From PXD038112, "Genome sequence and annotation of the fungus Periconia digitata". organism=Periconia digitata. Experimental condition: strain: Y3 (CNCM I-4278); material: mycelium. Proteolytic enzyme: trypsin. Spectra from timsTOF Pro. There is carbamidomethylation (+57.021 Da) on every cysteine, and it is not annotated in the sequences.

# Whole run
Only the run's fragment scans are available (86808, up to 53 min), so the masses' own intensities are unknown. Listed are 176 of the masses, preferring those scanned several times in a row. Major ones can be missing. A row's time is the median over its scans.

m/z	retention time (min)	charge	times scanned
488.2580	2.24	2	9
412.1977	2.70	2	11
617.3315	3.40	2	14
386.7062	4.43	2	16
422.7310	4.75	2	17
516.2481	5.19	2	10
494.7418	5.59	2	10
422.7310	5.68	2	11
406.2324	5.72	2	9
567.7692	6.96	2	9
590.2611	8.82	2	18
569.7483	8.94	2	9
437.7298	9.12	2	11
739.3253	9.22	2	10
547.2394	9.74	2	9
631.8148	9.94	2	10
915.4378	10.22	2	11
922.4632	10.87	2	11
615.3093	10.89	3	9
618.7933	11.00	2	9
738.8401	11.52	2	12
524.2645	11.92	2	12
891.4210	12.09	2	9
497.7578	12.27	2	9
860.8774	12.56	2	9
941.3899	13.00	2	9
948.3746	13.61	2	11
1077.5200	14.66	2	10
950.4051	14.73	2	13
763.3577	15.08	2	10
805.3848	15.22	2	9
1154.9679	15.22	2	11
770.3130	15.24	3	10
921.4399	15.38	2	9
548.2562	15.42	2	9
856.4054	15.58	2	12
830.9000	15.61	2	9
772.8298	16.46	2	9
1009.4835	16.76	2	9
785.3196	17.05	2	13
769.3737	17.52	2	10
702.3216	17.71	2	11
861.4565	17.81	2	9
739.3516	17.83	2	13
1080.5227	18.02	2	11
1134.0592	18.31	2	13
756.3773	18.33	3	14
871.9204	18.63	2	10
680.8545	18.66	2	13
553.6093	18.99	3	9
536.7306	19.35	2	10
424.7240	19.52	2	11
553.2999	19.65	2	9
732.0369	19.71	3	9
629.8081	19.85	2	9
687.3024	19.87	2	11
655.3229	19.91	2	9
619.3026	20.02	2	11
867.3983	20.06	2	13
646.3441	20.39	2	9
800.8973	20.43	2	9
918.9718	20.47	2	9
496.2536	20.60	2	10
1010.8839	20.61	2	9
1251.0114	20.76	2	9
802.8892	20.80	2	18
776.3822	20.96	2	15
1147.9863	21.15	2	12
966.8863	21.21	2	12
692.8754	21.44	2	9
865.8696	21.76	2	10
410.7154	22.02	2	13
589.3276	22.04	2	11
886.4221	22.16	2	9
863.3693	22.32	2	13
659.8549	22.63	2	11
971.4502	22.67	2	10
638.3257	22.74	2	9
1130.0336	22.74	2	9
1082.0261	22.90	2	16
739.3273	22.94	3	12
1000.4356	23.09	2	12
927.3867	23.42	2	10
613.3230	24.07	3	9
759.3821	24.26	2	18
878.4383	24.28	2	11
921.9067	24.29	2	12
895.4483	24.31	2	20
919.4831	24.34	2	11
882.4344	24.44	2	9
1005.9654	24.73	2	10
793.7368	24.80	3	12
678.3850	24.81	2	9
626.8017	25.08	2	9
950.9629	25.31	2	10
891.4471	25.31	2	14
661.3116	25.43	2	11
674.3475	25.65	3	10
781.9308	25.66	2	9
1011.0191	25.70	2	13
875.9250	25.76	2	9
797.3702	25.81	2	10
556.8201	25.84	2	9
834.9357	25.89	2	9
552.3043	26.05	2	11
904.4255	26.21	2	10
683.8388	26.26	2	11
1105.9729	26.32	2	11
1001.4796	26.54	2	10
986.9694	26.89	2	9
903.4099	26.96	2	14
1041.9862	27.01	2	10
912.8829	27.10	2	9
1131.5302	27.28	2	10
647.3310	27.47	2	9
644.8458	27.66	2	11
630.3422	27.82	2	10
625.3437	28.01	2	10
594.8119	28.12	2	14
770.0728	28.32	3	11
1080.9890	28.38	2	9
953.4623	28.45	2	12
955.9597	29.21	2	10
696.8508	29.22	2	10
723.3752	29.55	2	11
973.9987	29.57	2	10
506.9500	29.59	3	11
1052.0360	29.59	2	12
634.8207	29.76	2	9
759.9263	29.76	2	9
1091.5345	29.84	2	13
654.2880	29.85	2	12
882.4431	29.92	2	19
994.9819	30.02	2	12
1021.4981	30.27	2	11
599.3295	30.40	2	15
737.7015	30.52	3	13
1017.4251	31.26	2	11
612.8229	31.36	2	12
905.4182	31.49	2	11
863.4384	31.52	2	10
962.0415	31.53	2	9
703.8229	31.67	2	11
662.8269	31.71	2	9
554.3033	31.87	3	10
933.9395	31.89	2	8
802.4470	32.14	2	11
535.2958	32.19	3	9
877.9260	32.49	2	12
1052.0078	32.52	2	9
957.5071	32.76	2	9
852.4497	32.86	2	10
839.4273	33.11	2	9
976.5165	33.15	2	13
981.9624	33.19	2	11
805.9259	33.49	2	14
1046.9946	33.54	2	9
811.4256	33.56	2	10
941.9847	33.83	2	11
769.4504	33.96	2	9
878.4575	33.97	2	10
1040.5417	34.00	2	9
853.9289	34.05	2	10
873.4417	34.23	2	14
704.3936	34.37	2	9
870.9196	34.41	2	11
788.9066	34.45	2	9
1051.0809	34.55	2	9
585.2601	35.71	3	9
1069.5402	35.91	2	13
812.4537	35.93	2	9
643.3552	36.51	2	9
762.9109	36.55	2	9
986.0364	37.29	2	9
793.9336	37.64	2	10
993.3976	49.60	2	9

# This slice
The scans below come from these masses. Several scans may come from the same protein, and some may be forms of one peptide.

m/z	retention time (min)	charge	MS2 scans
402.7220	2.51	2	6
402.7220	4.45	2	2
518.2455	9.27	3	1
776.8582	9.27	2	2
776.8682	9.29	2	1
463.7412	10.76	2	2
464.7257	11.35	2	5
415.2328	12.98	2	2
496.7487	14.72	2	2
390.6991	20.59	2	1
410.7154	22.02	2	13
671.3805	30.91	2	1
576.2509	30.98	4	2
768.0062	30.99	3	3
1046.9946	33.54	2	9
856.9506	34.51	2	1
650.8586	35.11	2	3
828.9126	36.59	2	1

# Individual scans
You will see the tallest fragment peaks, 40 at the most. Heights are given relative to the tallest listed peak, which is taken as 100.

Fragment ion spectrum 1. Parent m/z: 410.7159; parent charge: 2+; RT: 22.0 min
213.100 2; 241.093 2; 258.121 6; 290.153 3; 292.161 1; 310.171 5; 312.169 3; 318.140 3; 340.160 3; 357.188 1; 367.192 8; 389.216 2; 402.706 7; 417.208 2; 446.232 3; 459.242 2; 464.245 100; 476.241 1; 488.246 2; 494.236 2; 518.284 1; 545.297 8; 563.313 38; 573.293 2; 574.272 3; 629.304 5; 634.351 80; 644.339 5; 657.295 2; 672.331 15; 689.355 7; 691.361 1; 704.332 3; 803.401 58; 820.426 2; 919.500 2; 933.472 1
Putative peptide: WAVPGYK (very strong, 99%)
Matched peaks: 258.121 (b2) | 292.161 (y2-18) | 310.171 (y2) | 318.140 (PGY internal) | 357.188 (b3) | 367.192 (y3) | 417.208 (VPGY internal) | 446.232 (y4-18) | 464.245 (y4) | 563.313 (y5) | 634.351 (y6) | 820.426 (prec)

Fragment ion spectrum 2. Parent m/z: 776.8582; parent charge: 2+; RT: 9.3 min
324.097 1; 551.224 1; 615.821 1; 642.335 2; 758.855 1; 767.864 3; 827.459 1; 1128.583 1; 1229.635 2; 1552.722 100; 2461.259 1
Putative peptide: CYTTAEGKPTEAPK (strong, 90%)
Matched peaks: 324.097 (b2) | 642.335 (y6) | 767.864 (prec-18^2) | 827.459 (y8) | 1128.583 (y11) | 1229.635 (y12) | 1552.722 (prec)

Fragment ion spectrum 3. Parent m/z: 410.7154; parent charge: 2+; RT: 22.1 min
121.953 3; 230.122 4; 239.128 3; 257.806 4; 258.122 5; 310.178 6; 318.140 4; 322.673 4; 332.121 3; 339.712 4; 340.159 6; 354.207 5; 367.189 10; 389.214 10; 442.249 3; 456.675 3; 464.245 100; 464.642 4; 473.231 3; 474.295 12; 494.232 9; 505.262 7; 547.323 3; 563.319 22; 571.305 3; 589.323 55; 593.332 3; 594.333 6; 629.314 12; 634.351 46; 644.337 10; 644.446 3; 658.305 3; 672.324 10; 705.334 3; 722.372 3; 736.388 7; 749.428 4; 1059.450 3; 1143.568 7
Same precursor as scan 1 and at about the same time. The peaks in common include scan 1's b2, y2, y3, y4, y5 and y6.
Putative peptide: WAVPGYK (very strong, 98%)
Matched peaks: 258.122 (b2) | 310.178 (y2) | 318.140 (PGY internal) | 367.189 (y3) | 464.245 (y4) | 563.319 (y5) | 634.351 (y6)

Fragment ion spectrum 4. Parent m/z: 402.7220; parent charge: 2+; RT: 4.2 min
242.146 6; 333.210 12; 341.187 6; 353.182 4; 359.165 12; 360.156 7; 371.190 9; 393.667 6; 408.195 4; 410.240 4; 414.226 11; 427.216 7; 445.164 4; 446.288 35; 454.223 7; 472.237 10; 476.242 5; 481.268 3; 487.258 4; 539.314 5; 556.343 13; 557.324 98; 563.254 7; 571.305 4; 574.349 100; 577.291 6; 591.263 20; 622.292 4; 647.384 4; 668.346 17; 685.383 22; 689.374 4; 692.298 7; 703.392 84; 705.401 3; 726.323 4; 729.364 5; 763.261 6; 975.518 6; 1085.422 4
Putative peptide: TEQLVSK (very strong, 98%)
Matched peaks: 242.146 (QL internal) | 333.210 (y3) | 371.190 (EQL internal) | 446.288 (y4) | 454.223 (b4-18) | 472.237 (b4) | 556.343 (y5-18) | 557.324 (y5-17) | 571.305 (b5) | 574.349 (y5) | 685.383 (y6-18) | 703.392 (y6)

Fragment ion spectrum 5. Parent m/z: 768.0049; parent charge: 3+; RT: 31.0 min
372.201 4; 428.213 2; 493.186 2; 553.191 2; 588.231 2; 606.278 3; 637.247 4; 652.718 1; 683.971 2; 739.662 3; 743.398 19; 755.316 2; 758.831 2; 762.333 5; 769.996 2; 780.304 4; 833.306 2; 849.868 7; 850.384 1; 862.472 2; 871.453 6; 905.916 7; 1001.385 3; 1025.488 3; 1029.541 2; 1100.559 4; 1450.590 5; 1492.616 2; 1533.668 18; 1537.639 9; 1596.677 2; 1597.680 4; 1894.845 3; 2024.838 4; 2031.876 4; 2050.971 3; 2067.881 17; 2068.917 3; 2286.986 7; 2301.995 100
Putative peptide: SFEELTVDEVASAQPDIDKR and an iron(III) ion in place of three protons (+52.911 Da), position not fixed by the fragments (weak, 40%); or something unlisted (weak, 60%)
Matched peaks: 372.201 (y6^2) | 493.186 (b4) | 606.278 (b5) | 743.398 (y6) | 762.333 (prec-17^3) | 871.453 (y7) | 1100.559 (y10) | 2067.881 (y18) | 2301.995 (prec)

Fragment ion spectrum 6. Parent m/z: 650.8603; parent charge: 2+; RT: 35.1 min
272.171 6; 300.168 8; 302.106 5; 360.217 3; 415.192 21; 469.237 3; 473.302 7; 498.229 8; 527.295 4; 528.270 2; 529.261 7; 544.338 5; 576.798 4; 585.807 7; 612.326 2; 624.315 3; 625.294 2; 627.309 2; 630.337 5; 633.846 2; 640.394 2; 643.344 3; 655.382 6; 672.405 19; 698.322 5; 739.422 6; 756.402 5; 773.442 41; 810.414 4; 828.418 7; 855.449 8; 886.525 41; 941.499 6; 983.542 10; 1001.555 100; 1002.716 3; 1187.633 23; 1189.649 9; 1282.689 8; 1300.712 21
Putative peptide: IWDLTQAINVK (very strong, 99%)
Matched peaks: 272.171 (a2) | 300.168 (b2) | 360.217 (y3) | 415.192 (b3) | 473.302 (y4) | 528.270 (b4) | 544.338 (y5) | 585.807 (y10-17^2) | 672.405 (y6) | 773.442 (y7) | 810.414 (b7-18) | 828.418 (b7) | 886.525 (y8) | 941.499 (b8) | 983.542 (y9-18) | 1001.555 (y9) | 1187.633 (y10) | 1300.712 (prec)

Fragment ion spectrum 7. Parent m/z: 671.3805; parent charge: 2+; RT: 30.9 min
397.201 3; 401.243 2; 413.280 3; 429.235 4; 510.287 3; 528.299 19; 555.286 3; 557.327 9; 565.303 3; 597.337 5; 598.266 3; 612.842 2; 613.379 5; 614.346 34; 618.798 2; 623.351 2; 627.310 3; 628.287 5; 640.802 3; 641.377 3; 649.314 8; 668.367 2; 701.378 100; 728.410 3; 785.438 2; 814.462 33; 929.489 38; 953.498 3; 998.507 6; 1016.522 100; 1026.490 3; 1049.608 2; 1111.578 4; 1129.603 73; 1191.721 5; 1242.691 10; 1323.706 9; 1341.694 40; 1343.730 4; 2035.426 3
Putative peptide: VLLSDISGPALEK (very strong, 99%)
Matched peaks: 413.280 (b4) | 429.235 (LLSD internal) | 510.287 (b5-18) | 528.299 (b5) | 557.327 (y5) | 565.303 (y11^2) | 612.842 (y12-18^2) | 614.346 (y6) | 641.377 (b6) | 701.378 (y7) | 728.410 (b7) | 785.438 (b8) | 814.462 (y8) | 929.489 (y9) | 998.507 (y10-18) | 1016.522 (y10) | 1111.578 (y11-18) | 1129.603 (y11) | 1242.691 (y12)

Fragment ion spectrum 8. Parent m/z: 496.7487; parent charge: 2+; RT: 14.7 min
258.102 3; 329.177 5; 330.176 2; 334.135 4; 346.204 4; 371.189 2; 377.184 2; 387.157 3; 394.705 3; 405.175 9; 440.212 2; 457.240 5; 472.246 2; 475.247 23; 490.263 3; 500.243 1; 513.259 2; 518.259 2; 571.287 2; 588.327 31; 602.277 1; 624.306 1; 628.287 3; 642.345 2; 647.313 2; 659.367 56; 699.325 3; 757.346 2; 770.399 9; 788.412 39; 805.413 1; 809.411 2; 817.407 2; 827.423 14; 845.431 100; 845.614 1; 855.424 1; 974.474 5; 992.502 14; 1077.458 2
Putative peptide: FGEAIEQAK (very strong, 99%)
Matched peaks: 329.177 (y3-17) | 334.135 (b3) | 346.204 (y3) | 371.189 (IEQ internal) | 387.157 (b4-18) | 394.705 (y7^2) | 405.175 (b4) | 457.240 (y4-18) | 475.247 (y4) | 490.263 (a5) | 500.243 (b5-18) | 518.259 (b5) | 588.327 (y5) | 642.345 (y6-17) | 647.313 (b6) | 659.367 (y6) | 757.346 (b7-18) | 770.399 (y7-18) | 788.412 (y7) | 827.423 (y8-18) | 845.431 (y8) | 992.502 (prec)

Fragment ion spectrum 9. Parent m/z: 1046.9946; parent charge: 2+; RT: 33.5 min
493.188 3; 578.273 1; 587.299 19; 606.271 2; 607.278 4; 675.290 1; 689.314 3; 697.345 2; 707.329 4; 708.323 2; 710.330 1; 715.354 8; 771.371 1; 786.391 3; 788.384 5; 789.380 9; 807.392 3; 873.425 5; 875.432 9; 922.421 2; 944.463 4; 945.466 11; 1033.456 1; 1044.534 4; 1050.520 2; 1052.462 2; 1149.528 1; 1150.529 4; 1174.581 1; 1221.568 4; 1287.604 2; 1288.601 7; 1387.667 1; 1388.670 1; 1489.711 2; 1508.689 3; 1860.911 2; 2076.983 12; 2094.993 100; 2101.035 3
Putative peptide: SFEELTVDEVASAQPDIDK (very strong, 99%)
Matched peaks: 493.188 (b4) | 578.273 (y11-17^2) | 587.299 (y5) | 606.271 (b5) | 689.314 (b6-18) | 697.345 (y6-18) | 707.329 (b6) | 715.354 (y6) | 786.391 (y7) | 788.384 (b7-18) | 873.425 (y8) | 944.463 (y9) | 1149.528 (b10) | 1287.604 (y12)

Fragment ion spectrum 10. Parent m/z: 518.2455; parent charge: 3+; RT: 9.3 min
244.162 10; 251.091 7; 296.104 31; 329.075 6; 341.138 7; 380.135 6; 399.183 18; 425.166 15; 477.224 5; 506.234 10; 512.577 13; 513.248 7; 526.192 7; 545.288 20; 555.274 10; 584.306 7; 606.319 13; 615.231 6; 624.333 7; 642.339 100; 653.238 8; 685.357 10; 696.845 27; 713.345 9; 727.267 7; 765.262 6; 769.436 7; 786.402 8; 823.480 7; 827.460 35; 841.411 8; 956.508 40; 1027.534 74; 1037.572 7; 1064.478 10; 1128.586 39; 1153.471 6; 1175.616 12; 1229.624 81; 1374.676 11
Same neutral mass as scan 2, at another charge and at about the same time. Recurring here: that scan's y6, y8, y11 and y12.
Putative peptide: CYTTAEGKPTEAPK (very strong, 99%)
Matched peaks: 244.162 (y2) | 296.104 (a2) | 399.183 (PTEA internal) | 512.577 (prec-17^3) | 526.192 (b4) | 545.288 (y5) | 606.319 (y12-18^2) | 624.333 (y6-18) | 642.339 (y6) | 696.845 (y13^2) | 827.460 (y8) | 956.508 (y9) | 1027.534 (y10) | 1128.586 (y11) | 1229.624 (y12) | 1374.676 (y13-18)

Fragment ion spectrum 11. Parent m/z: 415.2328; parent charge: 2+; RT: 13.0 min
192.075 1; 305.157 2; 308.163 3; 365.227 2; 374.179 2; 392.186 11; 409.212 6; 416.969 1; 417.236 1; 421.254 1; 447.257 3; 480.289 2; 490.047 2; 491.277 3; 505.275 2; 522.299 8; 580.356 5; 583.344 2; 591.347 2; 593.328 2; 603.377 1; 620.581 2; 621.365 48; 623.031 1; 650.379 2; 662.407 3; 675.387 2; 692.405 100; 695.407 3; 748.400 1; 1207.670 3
Putative peptide: HAVLSFR (very strong, 99%)
Matched peaks: 305.157 (y2-17) | 308.163 (b3) | 392.186 (y3-17) | 409.212 (y3) | 421.254 (b4) | 447.257 (VLSF internal) | 505.275 (y4-17) | 522.299 (y4) | 621.365 (y5) | 675.387 (y6-17) | 692.405 (y6)

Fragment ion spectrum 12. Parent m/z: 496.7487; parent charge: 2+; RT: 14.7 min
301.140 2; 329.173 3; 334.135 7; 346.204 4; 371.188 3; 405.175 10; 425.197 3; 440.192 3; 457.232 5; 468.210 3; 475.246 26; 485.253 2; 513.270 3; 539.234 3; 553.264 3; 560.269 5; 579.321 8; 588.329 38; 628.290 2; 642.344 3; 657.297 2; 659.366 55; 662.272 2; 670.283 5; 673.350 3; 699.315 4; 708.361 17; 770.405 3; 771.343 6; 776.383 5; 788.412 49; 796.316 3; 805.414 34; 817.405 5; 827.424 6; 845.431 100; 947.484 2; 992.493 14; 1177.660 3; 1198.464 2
Same precursor as scan 8 and at about the same time. Recurring here: that scan's b3, b4, y3, y4, y5, y6, y7 and y8.
Putative peptide: FGEAIEQAK (very strong, 99%)
Matched peaks: 329.173 (y3-17) | 334.135 (b3) | 346.204 (y3) | 371.188 (IEQ internal) | 405.175 (b4) | 457.232 (y4-18) | 475.246 (y4) | 588.329 (y5) | 642.344 (y6-17) | 659.366 (y6) | 770.405 (y7-18) | 788.412 (y7) | 827.424 (y8-18) | 845.431 (y8) | 992.493 (prec)

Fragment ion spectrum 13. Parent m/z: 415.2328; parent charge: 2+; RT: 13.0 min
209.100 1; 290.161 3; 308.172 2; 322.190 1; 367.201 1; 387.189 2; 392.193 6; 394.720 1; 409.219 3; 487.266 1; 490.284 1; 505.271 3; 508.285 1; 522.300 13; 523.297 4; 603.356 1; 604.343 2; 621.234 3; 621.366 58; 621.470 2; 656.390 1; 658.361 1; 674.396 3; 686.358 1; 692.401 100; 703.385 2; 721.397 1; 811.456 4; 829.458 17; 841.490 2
Same precursor as scan 11 and at about the same time. Recurring here: scan 11's b3, y3, y4, y5 and y6.
Putative peptide: HAVLSFR (very strong, 99%)
Matched peaks: 209.100 (b2) | 290.161 (b3-18) | 308.172 (b3) | 322.190 (y2) | 392.193 (y3-17) | 409.219 (y3) | 490.284 (b5-18) | 505.271 (y4-17) | 508.285 (b5) | 522.300 (y4) | 603.356 (y5-18) | 604.343 (y5-17) | 621.366 (y5) | 674.396 (y6-18) | 692.401 (y6) | 829.458 (prec)

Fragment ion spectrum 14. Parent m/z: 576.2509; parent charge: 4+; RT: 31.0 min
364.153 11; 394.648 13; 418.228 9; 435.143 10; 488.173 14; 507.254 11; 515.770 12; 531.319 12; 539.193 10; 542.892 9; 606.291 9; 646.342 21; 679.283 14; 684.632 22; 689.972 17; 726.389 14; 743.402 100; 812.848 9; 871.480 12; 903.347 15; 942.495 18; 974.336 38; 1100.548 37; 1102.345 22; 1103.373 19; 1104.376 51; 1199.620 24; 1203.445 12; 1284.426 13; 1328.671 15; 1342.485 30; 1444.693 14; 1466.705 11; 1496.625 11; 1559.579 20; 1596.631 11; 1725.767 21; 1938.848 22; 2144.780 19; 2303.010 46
Putative peptide: SFEELTVDEVASAQPDIDKR with an iron(III) ion in place of three protons (+52.911 Da); the site is not settled (strong, 90%)
Matched peaks: 364.153 (b3) | 531.319 (y4) | 646.342 (y5) | 689.972 (y18^3) | 726.389 (y6-17) | 743.402 (y6) | 871.480 (y7) | 942.495 (y8) | 974.336 (b8) | 1100.548 (y10) | 1103.373 (b9) | 1199.620 (y11) | 1328.671 (y12) | 1342.485 (b12-18) | 1496.625 (y13) | 1559.579 (b14) | 1938.848 (y17)

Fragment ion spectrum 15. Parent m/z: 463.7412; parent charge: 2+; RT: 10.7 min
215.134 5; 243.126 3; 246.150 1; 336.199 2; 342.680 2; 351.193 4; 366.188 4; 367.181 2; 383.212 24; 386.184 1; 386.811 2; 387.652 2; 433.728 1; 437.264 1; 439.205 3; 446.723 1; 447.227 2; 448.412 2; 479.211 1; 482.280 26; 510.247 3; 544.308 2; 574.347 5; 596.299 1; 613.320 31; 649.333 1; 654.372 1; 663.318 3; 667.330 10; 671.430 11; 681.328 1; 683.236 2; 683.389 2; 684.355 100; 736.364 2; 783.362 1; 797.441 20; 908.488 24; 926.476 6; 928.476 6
Putative peptide: ELAMVHAR (very strong, 99%)
Matched peaks: 215.134 (a2) | 342.680 (y6^2) | 366.188 (y3-17) | 383.212 (y3) | 482.280 (y4) | 596.299 (y5-17) | 613.320 (y5) | 663.318 (b6-18) | 667.330 (y6-17) | 681.328 (b6) | 684.355 (y6) | 797.441 (y7) | 926.476 (prec)

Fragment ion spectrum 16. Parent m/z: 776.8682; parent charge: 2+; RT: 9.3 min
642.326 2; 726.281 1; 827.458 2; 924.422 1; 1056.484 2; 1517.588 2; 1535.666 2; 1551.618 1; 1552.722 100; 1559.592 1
Putative peptide: CYTTAEGKPTEAPK (weak, 60%); or something unlisted (weak, 40%)
Matched peaks: 726.281 (b6) | 827.458 (y8) | 1552.722 (prec)

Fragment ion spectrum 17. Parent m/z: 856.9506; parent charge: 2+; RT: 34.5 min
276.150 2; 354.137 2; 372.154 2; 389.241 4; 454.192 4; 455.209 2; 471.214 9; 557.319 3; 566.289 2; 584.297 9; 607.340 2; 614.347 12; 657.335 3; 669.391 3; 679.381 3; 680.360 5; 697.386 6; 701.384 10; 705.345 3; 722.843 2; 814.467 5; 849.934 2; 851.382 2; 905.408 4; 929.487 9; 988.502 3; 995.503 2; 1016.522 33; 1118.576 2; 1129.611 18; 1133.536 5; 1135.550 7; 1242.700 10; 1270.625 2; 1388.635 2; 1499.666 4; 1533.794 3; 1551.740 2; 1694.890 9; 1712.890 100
Against scan 7, the neutral mass is about 371.14 Da heavier. The peaks in common include that scan's y5, y6, y7, y8, y9, y10, y11 and y12.
Putative peptide: EGANVLLSDISGPALEK (very strong, 99%)
Matched peaks: 276.150 (y2) | 354.137 (b4-18) | 372.154 (b4) | 389.241 (y3) | 454.192 (b5-17) | 471.214 (b5) | 557.319 (y5) | 566.289 (b6-18) | 584.297 (b6) | 614.347 (y6) | 669.391 (a7) | 679.381 (b7-18) | 680.360 (b7-17) | 697.386 (b7) | 701.384 (y7) | 814.467 (y8) | 929.487 (y9) | 995.503 (b10-17) | 1016.522 (y10) | 1129.611 (y11) | 1242.700 (y12) | 1712.890 (prec)

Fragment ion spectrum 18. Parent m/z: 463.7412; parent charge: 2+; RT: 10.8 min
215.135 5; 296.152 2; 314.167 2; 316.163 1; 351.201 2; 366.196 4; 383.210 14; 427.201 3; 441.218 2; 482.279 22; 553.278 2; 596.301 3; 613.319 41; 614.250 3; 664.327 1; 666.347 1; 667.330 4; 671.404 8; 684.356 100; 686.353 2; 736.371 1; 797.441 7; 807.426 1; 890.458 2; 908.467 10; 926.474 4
The same precursor as scan 15 and at about the same time. Recurring here: that scan's y3, y4, y5, y6 and y7.
Putative peptide: ELAMVHAR (very strong, 99%)
Matched peaks: 215.135 (a2) | 314.167 (b3) | 383.210 (y3) | 427.201 (b4-18) | 482.279 (y4) | 596.301 (y5-17) | 613.319 (y5) | 667.330 (y6-17) | 684.356 (y6) | 797.441 (y7) | 926.474 (prec)

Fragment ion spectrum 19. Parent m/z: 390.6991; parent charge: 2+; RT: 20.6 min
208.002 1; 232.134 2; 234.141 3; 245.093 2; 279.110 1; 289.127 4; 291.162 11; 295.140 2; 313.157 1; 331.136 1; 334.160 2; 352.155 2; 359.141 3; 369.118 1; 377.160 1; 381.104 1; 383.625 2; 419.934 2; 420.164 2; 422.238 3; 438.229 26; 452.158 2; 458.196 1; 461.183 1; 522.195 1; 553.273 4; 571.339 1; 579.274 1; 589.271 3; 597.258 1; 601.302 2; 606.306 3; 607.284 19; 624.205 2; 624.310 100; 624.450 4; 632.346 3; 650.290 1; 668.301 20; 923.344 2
Putative peptide: GVWFGSK (moderate, 65%); or something unlisted (very weak, 35%)
Matched peaks: 234.141 (y2) | 291.162 (y3) | 438.229 (y4) | 606.306 (y5-18) | 607.284 (y5-17) | 624.310 (y5)

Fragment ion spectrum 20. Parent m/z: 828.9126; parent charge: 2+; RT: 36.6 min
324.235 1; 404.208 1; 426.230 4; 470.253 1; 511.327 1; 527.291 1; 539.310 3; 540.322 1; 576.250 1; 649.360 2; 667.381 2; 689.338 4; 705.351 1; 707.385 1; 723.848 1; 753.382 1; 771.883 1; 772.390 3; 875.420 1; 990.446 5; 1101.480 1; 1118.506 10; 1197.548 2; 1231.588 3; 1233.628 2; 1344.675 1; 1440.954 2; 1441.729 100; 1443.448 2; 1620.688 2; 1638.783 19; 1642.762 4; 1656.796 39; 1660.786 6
Putative peptide: NTPLLQDWLGDDAAK (very strong, 99%)
Matched peaks: 404.208 (y4) | 426.230 (b4) | 539.310 (b5) | 576.250 (y6) | 649.360 (b6-18) | 667.381 (b6) | 689.338 (y7) | 771.883 (y14^2) | 875.420 (y8) | 990.446 (y9) | 1101.480 (y10-17) | 1118.506 (y10) | 1231.588 (y11) | 1344.675 (y12) | 1441.729 (y13)

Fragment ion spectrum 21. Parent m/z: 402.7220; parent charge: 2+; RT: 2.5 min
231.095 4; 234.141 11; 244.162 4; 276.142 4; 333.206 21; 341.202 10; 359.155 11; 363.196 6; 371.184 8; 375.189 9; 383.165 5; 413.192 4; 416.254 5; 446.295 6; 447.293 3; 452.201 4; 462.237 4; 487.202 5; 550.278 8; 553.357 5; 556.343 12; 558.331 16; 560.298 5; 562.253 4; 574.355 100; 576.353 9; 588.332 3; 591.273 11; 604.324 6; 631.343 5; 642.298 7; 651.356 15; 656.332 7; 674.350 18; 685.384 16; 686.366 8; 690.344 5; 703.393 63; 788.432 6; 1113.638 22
Same precursor as scan 4, but 2 min earlier. The peaks in common include that scan's y3, y4, y5 and y6.
Putative peptide: TEQLVSK (strong, 95%)
Matched peaks: 231.095 (b2) | 234.141 (y2) | 333.206 (y3) | 359.155 (b3) | 446.295 (y4) | 556.343 (y5-18) | 574.355 (y5) | 685.384 (y6-18) | 686.366 (y6-17) | 703.393 (y6)

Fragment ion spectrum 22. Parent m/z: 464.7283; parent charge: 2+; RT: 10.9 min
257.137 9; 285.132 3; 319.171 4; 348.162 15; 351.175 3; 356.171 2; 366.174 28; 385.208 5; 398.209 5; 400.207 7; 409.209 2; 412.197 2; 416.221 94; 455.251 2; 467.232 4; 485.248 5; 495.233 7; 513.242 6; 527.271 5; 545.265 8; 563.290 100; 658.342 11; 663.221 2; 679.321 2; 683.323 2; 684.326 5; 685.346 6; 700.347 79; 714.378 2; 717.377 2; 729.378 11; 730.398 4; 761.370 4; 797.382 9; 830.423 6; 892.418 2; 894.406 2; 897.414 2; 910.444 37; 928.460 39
Putative peptide: EVHFPSGR (very strong, 99%)
Matched peaks: 257.137 (HF-28 internal) | 285.132 (HF internal) | 319.171 (y3) | 348.162 (b3-18) | 366.174 (b3) | 398.209 (y4-18) | 400.207 (y7^2) | 416.221 (y4) | 485.248 (a4) | 495.233 (b4-18) | 513.242 (b4) | 563.290 (y5) | 679.321 (b6-18) | 683.323 (y6-17) | 700.347 (y6) | 928.460 (prec)

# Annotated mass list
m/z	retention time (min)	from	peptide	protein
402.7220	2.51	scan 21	TEQLVSK	ATP synthase subunit d, mitochondrial (A0A9W4XE41)
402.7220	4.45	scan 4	TEQLVSK	ATP synthase subunit d, mitochondrial (A0A9W4XE41)
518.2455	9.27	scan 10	CYTTAEGKPTEAPK	Uncharacterized protein (A0A9W4XT26)
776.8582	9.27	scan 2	CYTTAEGKPTEAPK	Uncharacterized protein (A0A9W4XT26)
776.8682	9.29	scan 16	CYTTAEGKPTEAPK (uncertain)	Uncharacterized protein (A0A9W4XT26), if the peptide is right
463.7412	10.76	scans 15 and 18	ELAMVHAR	Uncharacterized protein (A0A9W4XT26)
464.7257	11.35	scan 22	EVHFPSGR	Uncharacterized protein (A0A9W4XT26)
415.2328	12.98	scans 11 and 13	HAVLSFR	Uncharacterized protein (A0A9W4XT26)
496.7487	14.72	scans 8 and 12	FGEAIEQAK	Uncharacterized protein (A0A9W4XT26)
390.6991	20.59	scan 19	GVWFGSK (uncertain)	Uncharacterized protein (A0A9W4XT26), if the peptide is right
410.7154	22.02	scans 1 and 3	WAVPGYK	ATP synthase subunit d, mitochondrial (A0A9W4XE41)
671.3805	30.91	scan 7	VLLSDISGPALEK	Uncharacterized protein (A0A9W4XT26)
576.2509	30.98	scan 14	SFEELTVDEVASAQPDIDKR with an iron(III) ion in place of three protons (+52.911 Da) (unlocalised)	ATP synthase subunit d, mitochondrial (A0A9W4XE41)
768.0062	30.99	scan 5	SFEELTVDEVASAQPDIDKR + an iron(III) ion in place of three protons (+52.911 Da) (site open) (only a guess)	ATP synthase subunit d, mitochondrial (A0A9W4XE41), if the peptide is right
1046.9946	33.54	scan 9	SFEELTVDEVASAQPDIDK	ATP synthase subunit d, mitochondrial (A0A9W4XE41)
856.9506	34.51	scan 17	EGANVLLSDISGPALEK	Uncharacterized protein (A0A9W4XT26)
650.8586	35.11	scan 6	IWDLTQAINVK	Uncharacterized protein (A0A9W4XT26)
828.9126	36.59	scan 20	NTPLLQDWLGDDAAK	Uncharacterized protein (A0A9W4XT26)

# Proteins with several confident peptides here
- Scans 1, 3, 4, 9, 14 and 21: 4 peptides of ATP synthase subunit d, mitochondrial (PDIGIT_LOCUS1398, A0A9W4XE41). These scans cover residues 130-156 and 159-165 of its 174 residues. Scan 5 may belong here too.
- Scans 2, 6, 7, 8, 10, 11, 12, 13, 15, 17, 18, 20 and 22: 9 peptides of Uncharacterized protein (PDIGIT_LOCUS12783, A0A9W4XT26). These scans cover residues 29-45, 110-120, 128-134, 175-182, 196-210, 215-231 and 258-271 of its 275 residues. Scans 16 and 19 may belong here too.